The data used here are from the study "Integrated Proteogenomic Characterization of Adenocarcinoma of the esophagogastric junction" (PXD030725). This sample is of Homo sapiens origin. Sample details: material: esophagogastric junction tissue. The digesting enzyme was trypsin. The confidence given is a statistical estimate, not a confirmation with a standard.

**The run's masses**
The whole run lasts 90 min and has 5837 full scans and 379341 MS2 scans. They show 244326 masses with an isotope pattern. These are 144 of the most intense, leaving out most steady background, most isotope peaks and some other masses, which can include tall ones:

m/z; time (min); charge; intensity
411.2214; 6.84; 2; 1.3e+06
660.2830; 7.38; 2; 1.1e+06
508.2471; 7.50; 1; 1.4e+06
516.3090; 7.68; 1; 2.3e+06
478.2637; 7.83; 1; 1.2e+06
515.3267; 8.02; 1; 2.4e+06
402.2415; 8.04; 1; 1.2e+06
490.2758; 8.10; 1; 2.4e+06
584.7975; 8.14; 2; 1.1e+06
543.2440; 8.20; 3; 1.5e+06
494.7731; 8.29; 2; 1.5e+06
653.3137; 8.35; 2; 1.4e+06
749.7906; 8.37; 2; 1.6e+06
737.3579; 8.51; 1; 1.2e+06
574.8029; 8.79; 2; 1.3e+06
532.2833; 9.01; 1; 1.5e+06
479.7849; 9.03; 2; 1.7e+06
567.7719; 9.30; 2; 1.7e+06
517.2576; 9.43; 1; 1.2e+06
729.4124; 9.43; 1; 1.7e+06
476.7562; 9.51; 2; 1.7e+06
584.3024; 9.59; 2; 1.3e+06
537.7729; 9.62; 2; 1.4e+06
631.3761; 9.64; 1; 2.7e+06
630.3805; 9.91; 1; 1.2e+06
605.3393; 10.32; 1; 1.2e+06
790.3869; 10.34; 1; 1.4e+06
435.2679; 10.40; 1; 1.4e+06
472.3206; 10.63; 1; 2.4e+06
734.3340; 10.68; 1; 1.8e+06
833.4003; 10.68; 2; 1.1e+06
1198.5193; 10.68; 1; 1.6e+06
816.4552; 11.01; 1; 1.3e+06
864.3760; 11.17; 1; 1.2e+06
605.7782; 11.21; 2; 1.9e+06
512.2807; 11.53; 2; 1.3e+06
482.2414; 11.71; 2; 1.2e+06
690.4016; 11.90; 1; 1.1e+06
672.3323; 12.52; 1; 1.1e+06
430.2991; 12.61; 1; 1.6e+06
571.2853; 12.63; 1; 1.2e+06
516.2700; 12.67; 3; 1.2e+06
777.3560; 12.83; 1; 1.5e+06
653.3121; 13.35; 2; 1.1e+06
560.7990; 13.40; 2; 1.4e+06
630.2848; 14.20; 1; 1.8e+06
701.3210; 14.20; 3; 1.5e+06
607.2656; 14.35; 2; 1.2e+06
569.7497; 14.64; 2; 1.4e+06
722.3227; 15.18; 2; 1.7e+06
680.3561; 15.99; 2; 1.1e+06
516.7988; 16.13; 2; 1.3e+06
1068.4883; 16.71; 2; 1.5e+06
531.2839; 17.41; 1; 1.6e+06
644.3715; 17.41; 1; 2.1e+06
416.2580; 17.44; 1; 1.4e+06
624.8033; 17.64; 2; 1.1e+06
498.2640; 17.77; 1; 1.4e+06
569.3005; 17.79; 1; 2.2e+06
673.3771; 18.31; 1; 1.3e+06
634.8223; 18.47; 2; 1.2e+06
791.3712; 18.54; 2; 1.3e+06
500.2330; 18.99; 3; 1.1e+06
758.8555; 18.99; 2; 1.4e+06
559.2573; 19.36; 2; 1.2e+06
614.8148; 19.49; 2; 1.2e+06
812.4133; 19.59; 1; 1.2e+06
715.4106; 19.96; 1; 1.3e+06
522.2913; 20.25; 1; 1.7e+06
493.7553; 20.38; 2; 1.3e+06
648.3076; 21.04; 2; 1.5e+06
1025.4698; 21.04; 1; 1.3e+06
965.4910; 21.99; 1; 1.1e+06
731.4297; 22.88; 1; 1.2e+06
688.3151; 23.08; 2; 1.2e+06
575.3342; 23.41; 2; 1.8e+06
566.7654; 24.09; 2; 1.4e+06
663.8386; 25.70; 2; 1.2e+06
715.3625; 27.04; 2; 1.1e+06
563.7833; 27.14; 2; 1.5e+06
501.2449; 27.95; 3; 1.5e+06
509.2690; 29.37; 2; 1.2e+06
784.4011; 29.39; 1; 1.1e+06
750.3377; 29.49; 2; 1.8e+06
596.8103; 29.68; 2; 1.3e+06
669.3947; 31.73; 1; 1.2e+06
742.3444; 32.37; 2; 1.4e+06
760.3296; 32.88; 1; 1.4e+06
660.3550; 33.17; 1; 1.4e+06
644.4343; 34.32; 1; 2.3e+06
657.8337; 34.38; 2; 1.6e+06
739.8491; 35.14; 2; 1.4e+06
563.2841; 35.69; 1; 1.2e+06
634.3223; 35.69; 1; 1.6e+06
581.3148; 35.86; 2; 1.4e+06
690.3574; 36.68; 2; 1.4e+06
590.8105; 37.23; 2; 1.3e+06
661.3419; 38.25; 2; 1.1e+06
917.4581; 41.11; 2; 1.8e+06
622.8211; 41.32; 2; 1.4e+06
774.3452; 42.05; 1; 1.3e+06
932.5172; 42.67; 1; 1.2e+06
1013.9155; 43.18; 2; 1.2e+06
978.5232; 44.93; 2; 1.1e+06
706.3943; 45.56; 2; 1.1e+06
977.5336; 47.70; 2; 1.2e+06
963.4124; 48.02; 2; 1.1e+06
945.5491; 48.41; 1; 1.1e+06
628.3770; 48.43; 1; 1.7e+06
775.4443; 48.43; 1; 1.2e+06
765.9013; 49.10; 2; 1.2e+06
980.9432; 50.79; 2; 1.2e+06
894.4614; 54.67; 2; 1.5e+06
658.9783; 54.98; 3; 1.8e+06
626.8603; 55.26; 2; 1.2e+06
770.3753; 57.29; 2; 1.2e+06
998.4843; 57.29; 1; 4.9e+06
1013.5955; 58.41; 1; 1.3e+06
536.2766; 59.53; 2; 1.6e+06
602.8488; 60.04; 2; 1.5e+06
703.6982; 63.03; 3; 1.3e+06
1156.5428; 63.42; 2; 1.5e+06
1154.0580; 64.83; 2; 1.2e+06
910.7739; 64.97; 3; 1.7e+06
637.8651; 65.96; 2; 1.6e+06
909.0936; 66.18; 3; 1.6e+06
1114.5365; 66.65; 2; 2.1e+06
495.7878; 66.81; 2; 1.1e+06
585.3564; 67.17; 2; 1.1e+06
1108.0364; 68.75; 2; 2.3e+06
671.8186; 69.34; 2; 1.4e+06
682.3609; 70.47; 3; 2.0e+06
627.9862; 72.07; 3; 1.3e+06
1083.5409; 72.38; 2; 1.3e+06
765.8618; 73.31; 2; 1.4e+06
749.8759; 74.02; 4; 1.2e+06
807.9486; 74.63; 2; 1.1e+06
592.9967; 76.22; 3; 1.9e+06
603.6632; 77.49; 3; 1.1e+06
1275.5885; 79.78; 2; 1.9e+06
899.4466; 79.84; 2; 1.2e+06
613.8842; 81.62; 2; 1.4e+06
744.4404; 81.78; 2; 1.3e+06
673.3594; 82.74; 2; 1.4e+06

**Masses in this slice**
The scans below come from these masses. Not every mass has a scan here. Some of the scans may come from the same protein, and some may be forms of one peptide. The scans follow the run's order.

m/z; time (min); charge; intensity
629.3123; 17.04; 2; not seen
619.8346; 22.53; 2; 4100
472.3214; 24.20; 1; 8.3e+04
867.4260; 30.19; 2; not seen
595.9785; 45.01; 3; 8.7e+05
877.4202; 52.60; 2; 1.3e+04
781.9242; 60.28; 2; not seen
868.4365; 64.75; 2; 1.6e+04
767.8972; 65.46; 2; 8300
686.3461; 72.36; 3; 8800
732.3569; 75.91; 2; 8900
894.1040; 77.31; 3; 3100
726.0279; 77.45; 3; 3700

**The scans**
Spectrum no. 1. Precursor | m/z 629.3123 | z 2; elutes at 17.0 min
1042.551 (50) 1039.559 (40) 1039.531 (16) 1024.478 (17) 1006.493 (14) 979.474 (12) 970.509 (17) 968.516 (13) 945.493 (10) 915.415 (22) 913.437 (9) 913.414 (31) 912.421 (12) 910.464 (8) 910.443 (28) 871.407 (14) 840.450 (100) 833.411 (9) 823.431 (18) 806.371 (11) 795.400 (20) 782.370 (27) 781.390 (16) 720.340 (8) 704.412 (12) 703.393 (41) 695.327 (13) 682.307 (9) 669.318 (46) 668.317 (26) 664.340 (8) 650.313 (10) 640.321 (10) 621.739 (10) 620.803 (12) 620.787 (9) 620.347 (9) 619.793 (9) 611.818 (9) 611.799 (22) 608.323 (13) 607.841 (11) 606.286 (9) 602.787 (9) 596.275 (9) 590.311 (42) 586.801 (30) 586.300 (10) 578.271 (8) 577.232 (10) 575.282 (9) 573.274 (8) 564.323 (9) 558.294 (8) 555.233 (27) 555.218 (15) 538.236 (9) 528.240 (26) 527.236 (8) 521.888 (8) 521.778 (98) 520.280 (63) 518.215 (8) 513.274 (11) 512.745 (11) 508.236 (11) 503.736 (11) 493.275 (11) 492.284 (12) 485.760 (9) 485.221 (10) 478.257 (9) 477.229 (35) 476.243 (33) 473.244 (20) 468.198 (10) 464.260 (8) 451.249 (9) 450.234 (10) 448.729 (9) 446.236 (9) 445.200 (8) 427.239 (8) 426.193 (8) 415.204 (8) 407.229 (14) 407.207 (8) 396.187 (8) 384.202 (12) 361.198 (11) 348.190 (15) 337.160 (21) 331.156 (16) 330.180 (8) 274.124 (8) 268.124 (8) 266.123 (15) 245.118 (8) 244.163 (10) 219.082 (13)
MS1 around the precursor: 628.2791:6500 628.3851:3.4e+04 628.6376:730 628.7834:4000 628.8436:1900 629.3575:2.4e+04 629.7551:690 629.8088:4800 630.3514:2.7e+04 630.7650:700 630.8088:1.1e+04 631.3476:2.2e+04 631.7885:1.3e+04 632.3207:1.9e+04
Peptide: SMAQHLIENSK [0.99]
Explained peaks: 219.082 b2, 330.180 y3-H2O, 331.156 y3-NH3, 337.160 int. AQH, 348.190 y3, 468.198 int. MAQH, 476.243 y8-NH3 2+, 477.229 y4, 493.275 int. HLIE, 503.736 b9-H2O 2+, 512.745 b9 2+, 520.280 y9 2+, 527.236 a5, 555.233 b5, 590.311 y5, 620.803 p-NH3 2+, 640.321 a6, 650.313 b6-H2O, 668.317 b6, 703.393 y6, 781.390 b7, 823.431 y7-NH3, 840.450 y7, 910.443 b8, 968.516 y8, 1006.493 b9-H2O, 1024.478 b9, 1039.559 y9

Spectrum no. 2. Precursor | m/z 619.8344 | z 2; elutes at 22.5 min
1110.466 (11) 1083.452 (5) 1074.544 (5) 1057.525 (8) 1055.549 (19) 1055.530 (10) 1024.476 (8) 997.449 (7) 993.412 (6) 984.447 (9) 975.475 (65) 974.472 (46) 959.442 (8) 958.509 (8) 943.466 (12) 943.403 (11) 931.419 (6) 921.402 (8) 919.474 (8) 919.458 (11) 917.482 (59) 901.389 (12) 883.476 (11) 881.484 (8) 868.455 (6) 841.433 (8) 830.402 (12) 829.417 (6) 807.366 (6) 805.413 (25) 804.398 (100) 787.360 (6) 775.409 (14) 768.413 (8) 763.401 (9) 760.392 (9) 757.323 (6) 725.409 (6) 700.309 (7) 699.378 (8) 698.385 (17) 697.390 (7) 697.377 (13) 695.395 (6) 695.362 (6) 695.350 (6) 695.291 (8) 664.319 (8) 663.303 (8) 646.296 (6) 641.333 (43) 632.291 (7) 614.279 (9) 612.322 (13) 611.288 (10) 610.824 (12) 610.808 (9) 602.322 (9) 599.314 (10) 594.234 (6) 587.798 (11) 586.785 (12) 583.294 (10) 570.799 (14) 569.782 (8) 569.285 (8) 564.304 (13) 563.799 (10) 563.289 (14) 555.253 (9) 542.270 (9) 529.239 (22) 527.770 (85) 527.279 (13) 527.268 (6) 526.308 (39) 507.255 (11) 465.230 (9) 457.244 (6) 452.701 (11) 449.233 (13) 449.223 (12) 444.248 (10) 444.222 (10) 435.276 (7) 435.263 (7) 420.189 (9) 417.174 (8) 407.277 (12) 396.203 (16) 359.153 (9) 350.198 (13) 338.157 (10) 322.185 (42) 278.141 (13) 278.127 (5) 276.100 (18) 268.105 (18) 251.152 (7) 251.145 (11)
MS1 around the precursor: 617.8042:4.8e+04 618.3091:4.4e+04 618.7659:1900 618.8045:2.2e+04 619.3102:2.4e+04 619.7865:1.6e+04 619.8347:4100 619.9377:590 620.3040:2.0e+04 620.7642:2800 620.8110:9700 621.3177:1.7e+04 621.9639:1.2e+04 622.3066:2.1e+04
Peptide: LAHLYDTLHR [0.99]
Explained peaks: 322.185 b3, 407.277 a4, 435.276 b4, 526.308 y4, 527.770 y8 2+, 529.239 int. HLYD, 563.289 y9 2+, 610.824 p-H2O 2+, 641.333 y5, 695.350 b6-H2O, 787.360 y6-NH3, 804.398 y6, 917.482 y7

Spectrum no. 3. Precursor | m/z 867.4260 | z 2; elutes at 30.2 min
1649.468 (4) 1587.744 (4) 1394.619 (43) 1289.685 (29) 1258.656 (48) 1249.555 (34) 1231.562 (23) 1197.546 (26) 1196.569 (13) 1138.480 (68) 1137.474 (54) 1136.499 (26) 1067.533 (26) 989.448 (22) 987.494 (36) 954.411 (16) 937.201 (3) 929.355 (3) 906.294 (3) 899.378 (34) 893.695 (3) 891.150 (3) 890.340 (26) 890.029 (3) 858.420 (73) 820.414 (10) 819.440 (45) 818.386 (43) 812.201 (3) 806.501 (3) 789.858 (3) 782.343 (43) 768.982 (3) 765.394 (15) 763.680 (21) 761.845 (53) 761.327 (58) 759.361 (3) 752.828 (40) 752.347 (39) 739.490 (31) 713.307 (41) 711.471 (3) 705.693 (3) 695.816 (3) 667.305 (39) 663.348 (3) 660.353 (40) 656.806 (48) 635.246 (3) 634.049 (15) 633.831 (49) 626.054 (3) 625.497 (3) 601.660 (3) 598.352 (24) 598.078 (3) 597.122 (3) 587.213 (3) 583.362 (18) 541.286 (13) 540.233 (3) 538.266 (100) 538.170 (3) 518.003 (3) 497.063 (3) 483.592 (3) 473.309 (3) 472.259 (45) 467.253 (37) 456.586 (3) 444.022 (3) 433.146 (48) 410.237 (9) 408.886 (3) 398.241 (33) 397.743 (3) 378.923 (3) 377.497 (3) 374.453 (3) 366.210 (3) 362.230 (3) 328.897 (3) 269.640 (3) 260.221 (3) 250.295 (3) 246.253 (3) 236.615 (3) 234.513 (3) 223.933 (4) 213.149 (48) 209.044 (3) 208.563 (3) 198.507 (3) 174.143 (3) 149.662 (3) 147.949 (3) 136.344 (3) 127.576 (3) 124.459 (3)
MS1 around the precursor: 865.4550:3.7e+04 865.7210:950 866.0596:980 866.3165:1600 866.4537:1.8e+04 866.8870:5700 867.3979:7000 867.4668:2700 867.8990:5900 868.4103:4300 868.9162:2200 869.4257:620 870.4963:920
Peptide: VLQGSITHC(cam)AEPYMK [0.85]
Explained peaks: 398.241 b4, 467.253 b5-H2O, 538.266 y4, 598.352 b6, 667.305 y5, 752.347 y13-H2O 2+, 752.828 y13-NH3 2+, 819.440 b8-NH3, 858.420 p-H2O 2+, 1067.533 b10, 1136.499 y9, 1196.569 b11, 1231.562 y10-H2O, 1249.555 y10, 1587.744 b14

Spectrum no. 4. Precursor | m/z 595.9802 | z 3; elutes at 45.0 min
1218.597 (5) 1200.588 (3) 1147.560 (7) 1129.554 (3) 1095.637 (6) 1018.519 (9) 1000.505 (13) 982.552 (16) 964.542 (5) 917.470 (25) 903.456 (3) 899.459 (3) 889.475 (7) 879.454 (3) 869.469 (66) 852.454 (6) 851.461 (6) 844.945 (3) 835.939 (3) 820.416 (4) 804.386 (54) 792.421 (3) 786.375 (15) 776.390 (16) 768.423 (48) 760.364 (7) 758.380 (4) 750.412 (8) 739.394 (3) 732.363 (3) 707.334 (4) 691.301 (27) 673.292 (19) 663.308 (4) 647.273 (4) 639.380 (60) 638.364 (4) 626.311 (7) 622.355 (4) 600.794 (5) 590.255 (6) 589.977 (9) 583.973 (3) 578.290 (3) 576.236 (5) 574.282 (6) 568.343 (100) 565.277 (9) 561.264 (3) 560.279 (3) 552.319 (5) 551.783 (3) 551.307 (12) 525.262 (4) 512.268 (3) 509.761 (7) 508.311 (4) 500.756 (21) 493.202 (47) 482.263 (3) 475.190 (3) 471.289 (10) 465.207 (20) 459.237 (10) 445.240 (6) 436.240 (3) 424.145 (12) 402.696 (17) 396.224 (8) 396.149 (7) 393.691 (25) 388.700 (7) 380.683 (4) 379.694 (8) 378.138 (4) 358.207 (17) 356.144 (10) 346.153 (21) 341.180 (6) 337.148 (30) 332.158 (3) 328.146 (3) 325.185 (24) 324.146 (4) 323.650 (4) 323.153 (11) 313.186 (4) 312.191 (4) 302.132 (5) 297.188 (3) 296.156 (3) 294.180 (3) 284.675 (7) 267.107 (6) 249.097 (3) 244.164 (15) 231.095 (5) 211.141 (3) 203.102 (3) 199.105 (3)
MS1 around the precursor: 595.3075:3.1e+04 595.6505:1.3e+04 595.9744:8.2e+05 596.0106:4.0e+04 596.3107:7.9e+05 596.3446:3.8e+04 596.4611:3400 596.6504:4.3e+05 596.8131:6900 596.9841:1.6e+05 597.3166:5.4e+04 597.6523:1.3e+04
Peptide: no confident match

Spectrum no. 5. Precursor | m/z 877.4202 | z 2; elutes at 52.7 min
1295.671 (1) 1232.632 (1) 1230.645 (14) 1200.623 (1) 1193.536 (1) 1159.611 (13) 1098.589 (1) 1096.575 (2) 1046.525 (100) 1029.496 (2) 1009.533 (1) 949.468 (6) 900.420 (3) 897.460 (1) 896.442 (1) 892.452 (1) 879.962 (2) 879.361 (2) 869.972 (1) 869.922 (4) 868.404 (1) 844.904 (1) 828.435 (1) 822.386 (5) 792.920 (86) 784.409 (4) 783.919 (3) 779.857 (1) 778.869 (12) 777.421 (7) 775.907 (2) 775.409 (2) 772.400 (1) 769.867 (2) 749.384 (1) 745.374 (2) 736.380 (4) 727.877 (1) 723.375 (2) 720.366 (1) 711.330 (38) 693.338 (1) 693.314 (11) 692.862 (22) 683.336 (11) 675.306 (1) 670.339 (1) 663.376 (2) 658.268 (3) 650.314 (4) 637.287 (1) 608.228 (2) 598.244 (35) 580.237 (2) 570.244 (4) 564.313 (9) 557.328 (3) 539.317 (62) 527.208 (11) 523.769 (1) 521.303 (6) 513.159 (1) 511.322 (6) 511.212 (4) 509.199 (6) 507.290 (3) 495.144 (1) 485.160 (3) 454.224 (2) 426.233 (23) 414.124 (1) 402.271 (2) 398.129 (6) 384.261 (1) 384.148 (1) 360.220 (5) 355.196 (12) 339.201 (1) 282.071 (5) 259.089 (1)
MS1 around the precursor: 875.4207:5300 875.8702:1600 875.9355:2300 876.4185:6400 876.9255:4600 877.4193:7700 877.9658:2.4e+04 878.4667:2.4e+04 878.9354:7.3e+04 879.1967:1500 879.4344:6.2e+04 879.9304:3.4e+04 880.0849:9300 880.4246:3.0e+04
Peptide: AEEEAQSLFVTEC(cam)IK [0.90]
Explained peaks: 650.314 y5, 658.268 b6, 749.384 y6, 868.404 p-H2O 2+, 896.442 y7, 1009.533 y8, 1096.575 y9, 1295.671 y11

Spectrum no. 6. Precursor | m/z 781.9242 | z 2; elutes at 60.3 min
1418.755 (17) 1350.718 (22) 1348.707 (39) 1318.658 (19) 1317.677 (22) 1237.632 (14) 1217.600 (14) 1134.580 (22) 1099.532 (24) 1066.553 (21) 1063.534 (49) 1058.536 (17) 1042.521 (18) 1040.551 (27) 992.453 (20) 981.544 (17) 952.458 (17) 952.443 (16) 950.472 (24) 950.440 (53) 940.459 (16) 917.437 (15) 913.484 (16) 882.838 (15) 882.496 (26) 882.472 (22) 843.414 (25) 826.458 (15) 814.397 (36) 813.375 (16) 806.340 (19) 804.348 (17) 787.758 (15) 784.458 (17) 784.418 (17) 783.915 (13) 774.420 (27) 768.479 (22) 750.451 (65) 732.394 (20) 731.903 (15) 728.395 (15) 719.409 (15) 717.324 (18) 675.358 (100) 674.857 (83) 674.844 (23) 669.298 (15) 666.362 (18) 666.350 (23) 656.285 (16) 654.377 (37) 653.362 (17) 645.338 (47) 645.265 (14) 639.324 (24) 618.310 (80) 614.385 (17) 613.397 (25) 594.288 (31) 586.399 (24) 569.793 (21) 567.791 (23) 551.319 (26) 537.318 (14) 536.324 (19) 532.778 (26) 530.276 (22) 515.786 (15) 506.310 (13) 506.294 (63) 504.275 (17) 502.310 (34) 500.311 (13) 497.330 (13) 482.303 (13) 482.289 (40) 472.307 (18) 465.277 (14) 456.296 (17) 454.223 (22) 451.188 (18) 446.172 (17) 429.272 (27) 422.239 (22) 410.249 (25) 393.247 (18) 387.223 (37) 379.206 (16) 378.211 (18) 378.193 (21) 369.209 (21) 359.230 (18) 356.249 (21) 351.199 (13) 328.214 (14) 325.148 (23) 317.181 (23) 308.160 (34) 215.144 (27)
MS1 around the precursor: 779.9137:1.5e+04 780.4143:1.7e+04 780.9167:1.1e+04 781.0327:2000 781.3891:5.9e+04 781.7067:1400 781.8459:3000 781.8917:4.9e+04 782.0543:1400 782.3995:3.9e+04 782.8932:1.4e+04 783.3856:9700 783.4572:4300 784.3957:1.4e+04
Peptide: TILTAIHC(cam)FPYVK [0.99]
Explained peaks: 429.272 b4, 482.303 b5-H2O, 500.311 b5, 506.294 y4, 567.791 y9 2+, 613.397 b6, 618.310 y10 2+, 653.362 y5, 666.350 y11-NH3 2+, 674.857 y11 2+, 675.358 y11 2+ 13C, 750.451 b7, 950.440 y7, 1063.534 y8, 1134.580 y9, 1217.600 y10-H2O, 1317.677 b11, 1348.707 y11

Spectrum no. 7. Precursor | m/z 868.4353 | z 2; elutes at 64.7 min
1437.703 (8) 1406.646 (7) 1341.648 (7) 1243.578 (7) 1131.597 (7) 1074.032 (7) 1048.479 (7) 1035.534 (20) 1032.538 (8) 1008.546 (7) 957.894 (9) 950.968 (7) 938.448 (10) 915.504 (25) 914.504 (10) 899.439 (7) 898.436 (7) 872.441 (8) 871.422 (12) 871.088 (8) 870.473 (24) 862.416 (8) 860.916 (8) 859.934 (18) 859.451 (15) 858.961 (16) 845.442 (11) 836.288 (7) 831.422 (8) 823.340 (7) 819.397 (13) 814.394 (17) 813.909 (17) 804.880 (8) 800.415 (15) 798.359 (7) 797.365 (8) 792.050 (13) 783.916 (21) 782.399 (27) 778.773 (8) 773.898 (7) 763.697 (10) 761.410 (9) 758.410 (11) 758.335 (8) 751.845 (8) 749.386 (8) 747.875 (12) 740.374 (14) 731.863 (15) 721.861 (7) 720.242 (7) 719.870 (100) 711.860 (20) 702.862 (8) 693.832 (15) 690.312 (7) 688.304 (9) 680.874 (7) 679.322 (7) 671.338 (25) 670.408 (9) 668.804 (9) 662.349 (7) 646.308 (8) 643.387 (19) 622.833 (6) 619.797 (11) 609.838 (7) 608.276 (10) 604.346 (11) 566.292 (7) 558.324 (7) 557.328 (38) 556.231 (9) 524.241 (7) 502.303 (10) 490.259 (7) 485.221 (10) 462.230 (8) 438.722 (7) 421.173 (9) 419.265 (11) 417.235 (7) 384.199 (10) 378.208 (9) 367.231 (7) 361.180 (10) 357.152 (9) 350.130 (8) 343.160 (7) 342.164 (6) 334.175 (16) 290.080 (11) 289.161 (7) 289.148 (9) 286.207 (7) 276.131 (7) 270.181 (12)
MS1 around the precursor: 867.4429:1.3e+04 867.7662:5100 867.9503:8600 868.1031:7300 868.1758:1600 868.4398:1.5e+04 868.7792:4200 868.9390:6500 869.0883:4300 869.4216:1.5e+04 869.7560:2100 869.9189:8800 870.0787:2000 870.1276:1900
Peptide: LEGSGSGLDSYLPELAK [0.60]
Explained peaks: 557.328 y5, 566.292 y10-NH3 2+, 670.408 y6, 798.359 b9-H2O, 859.451 p-H2O 2+, 859.934 p-NH3 2+, 1035.534 y9, 1048.479 b11-H2O, 1131.597 y10-NH3

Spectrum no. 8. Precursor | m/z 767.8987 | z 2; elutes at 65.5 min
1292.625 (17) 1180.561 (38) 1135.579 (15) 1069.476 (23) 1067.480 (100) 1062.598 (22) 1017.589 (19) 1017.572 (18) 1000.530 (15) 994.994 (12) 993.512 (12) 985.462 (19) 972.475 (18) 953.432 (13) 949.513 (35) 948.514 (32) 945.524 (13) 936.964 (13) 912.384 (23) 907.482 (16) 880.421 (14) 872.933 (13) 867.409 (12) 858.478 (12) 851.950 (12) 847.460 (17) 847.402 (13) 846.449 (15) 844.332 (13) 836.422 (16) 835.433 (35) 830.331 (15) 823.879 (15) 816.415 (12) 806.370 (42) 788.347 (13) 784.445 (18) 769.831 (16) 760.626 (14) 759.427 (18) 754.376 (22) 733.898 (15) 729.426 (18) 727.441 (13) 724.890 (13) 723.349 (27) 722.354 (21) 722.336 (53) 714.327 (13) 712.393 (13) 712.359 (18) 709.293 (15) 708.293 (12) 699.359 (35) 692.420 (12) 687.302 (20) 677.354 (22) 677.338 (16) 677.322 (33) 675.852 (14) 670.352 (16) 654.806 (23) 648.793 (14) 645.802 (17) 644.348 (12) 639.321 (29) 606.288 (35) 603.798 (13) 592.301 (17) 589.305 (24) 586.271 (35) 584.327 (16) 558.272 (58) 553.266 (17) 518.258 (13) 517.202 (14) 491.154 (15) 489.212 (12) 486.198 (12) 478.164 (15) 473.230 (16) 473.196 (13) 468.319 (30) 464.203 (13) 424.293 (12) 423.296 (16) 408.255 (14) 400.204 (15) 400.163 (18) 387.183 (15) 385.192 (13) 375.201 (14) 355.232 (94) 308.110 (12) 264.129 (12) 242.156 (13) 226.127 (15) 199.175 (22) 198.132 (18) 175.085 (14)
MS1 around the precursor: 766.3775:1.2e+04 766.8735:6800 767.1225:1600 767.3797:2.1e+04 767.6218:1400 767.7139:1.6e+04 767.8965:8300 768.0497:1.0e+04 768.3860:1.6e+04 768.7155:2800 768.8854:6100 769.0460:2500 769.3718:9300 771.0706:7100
Peptide: ILQLNFEAAMQEK [0.99]
Explained peaks: 355.232 b3, 375.201 int. LNF, 387.183 y3-NH3, 468.319 b4, 606.288 y5, 645.802 y11-H2O 2+, 654.806 y11 2+, 677.322 y6, 712.393 b6-NH3, 729.426 b6, 788.347 y7-H2O, 806.370 y7, 858.478 b7, 953.432 y8, 1000.530 b9, 1067.480 y9, 1180.561 y10

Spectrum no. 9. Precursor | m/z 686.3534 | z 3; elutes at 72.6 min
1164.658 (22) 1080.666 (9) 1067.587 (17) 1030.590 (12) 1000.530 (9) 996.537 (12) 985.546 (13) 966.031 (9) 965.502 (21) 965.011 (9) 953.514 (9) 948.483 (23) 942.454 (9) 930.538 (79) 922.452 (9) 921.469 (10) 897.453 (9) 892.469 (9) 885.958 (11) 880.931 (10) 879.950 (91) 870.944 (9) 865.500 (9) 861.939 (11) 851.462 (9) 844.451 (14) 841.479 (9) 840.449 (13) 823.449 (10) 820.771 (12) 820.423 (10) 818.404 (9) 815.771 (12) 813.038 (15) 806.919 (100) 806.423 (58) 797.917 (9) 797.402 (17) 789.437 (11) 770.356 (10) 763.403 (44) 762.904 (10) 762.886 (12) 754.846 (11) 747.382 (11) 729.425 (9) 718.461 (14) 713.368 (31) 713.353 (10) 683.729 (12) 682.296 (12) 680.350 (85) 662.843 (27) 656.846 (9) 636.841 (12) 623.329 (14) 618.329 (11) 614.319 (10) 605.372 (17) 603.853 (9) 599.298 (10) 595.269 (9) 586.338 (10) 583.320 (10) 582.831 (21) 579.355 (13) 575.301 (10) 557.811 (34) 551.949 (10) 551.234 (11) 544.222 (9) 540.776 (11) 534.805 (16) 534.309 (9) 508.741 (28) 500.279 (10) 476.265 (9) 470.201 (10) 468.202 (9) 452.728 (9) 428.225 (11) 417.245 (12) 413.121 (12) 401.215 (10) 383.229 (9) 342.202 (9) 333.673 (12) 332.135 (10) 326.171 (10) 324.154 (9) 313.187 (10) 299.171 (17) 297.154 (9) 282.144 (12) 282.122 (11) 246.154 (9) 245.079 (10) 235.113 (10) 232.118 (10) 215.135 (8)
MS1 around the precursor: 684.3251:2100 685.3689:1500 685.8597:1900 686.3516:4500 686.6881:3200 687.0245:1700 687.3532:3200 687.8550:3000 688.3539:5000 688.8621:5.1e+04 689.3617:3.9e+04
Peptide: QGIFSVTC(cam)PHPDIFLVAR [0.99]
Explained peaks: 246.154 y2, 282.144 b3-NH3, 299.171 b3, 326.171 int. PDI, 417.245 y7 2+, 428.225 b4-H2O, 534.309 y9 2+, 582.831 y10 2+, 605.372 y5, 614.319 b6-H2O, 662.843 y11 2+, 680.350 p-H2O 3+, 713.368 y12 2+, 718.461 y6, 762.904 y13 2+, 797.402 y14-H2O 2+, 797.917 y14-NH3 2+, 806.423 y14 2+, 806.919 y14 2+ 13C, 870.944 y15-H2O 2+, 879.950 y15 2+, 897.453 b16-H2O 2+, 930.538 y8, 965.011 y17 2+, 1067.587 y9, 1164.658 y10

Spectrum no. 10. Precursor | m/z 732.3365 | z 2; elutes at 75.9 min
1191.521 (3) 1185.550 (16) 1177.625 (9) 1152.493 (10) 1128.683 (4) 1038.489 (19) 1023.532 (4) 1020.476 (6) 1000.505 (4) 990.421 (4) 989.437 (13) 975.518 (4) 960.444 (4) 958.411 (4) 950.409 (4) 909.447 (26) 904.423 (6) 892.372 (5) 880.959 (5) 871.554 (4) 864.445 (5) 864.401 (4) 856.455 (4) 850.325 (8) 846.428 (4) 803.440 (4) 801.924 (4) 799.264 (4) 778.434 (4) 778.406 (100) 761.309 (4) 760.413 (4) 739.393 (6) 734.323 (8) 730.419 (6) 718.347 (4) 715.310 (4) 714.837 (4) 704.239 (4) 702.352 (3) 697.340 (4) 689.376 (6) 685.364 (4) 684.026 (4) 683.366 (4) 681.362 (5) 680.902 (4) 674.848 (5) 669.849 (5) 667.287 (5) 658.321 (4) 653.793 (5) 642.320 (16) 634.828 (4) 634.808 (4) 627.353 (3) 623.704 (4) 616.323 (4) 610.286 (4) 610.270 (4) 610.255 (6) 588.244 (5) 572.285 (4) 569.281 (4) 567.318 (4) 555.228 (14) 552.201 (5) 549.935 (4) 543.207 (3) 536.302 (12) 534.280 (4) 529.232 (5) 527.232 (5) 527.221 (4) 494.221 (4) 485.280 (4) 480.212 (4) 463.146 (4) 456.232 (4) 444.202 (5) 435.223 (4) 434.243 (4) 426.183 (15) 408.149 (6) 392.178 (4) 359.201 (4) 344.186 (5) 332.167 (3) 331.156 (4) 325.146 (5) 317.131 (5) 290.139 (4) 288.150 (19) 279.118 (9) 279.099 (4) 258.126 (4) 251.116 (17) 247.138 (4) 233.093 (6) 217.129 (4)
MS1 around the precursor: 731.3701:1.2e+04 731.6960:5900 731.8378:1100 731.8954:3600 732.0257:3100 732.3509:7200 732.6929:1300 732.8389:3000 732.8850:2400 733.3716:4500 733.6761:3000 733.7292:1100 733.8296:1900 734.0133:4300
Peptide: FMFEMPFTQTGK [0.99]
Explained peaks: 279.118 b2, 288.150 y3-NH3, 426.183 b3, 527.232 a4, 534.280 y5, 555.228 b4, 681.362 y6, 760.413 y7-H2O, 778.406 y7, 909.447 y8, 1020.476 y9-H2O, 1038.489 y9, 1185.550 y10

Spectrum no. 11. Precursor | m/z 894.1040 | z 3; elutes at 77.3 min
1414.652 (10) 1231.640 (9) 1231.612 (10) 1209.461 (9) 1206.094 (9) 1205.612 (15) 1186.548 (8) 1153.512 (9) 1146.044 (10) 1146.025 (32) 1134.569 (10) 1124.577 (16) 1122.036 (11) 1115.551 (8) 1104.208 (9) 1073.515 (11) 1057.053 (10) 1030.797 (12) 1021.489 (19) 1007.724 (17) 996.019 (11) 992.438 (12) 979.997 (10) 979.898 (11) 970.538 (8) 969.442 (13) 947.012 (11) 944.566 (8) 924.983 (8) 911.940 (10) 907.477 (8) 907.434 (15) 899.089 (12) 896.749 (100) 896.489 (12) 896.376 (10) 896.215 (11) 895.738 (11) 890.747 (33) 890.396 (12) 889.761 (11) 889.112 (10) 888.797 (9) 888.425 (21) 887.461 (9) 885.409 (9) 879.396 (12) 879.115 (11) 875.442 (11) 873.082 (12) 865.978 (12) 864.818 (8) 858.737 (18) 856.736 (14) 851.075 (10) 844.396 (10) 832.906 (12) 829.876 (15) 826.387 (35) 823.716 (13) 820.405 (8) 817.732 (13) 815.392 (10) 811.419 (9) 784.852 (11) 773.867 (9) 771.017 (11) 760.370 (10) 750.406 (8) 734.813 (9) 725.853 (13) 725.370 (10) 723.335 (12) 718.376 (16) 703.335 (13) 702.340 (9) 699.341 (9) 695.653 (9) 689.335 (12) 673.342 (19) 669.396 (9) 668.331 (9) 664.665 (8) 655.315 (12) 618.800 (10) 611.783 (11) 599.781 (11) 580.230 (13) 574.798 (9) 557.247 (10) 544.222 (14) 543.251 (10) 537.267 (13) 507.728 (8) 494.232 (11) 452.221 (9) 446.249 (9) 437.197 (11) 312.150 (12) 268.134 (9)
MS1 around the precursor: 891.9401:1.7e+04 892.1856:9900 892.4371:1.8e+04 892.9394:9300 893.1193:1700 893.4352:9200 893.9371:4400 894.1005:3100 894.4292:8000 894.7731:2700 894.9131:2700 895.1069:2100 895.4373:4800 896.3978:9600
Peptide: IPVMYQHHTDLNPIEVAIDEMSK [0.90]
Explained peaks: 494.232 y4, 611.783 b10 2+, 668.331 b11 2+, 673.342 y12 2+, 773.867 b13 2+, 888.425 p-NH3 3+, 979.997 b17 2+, 1021.489 y9, 1134.569 y10, 1231.612 y11

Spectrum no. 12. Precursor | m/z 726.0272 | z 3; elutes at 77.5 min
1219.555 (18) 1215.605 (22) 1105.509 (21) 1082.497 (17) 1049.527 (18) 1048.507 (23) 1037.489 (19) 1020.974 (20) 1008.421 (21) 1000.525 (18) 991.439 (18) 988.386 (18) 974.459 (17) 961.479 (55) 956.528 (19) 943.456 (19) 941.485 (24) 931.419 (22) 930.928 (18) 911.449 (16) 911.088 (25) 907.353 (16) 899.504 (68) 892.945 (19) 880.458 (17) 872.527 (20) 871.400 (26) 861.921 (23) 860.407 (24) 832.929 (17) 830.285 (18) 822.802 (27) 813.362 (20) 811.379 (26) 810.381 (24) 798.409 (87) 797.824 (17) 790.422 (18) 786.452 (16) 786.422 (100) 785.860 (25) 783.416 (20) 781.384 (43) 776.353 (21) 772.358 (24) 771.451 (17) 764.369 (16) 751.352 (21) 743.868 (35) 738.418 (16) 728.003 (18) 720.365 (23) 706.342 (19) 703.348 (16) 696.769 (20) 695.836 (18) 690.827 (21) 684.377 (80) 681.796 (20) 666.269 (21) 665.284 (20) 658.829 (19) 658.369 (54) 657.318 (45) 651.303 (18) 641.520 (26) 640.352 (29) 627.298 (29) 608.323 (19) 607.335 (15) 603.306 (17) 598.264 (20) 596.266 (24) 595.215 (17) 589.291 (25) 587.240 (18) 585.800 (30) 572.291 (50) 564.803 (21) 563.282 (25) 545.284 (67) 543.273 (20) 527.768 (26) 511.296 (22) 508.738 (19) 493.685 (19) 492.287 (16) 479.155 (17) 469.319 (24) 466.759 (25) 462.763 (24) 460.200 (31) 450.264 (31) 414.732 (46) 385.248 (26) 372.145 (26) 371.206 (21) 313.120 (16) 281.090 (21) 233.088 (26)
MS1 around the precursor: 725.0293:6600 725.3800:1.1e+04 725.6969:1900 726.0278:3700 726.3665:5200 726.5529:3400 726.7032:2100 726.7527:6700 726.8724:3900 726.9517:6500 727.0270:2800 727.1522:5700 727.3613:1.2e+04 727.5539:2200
Peptide: FFHLIQLGDGSYNLNFYK [0.99]
Explained peaks: 450.264 b7 2+, 527.768 b9-NH3 2+, 545.284 b4, 564.803 b10 2+, 608.323 b11 2+, 640.352 b5-H2O, 658.369 b5, 684.377 y5, 695.836 y12 2+, 720.365 p-NH3 3+, 751.352 y13-NH3 2+, 781.384 y6-NH3, 786.422 b6, 798.409 y6, 899.504 b7, 941.485 y16 2+, 956.528 b8, 961.479 y7, 1048.507 y8, 1215.605 b11

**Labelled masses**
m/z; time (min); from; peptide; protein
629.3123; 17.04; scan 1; SMAQHLIENSK; DOCK9
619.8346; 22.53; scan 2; LAHLYDTLHR; DOCK9
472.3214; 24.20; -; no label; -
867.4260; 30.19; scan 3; VLQGSITHC(cam)AEPYMK; DOCK9
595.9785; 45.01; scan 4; no label; -
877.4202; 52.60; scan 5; AEEEAQSLFVTEC(cam)IK; DOCK9
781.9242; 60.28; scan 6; TILTAIHC(cam)FPYVK; DOCK9
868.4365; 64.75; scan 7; LEGSGSGLDSYLPELAK (uncertain); DOCK9, if the peptide is right
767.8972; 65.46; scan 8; ILQLNFEAAMQEK; DOCK9
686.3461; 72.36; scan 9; QGIFSVTC(cam)PHPDIFLVAR; DOCK9
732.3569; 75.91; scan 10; FMFEMPFTQTGK; DOCK9
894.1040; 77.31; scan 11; IPVMYQHHTDLNPIEVAIDEMSK; DOCK9
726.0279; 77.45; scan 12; FFHLIQLGDGSYNLNFYK; DOCK9

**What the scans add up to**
- Scans 1, 2, 3, 5, 6, 8, 9, 10, 11 and 12: 10 peptides of Dedicator of cytokinesis protein 9 (DOCK9, Q9BZ29). These scans cover residues 101-115, 201-218, 279-291, 461-478, 482-496, 970-980, 1754-1763, 1896-1907, 1920-1932 and 1935-1957 of its 2069 residues. Scan 7 may belong here too.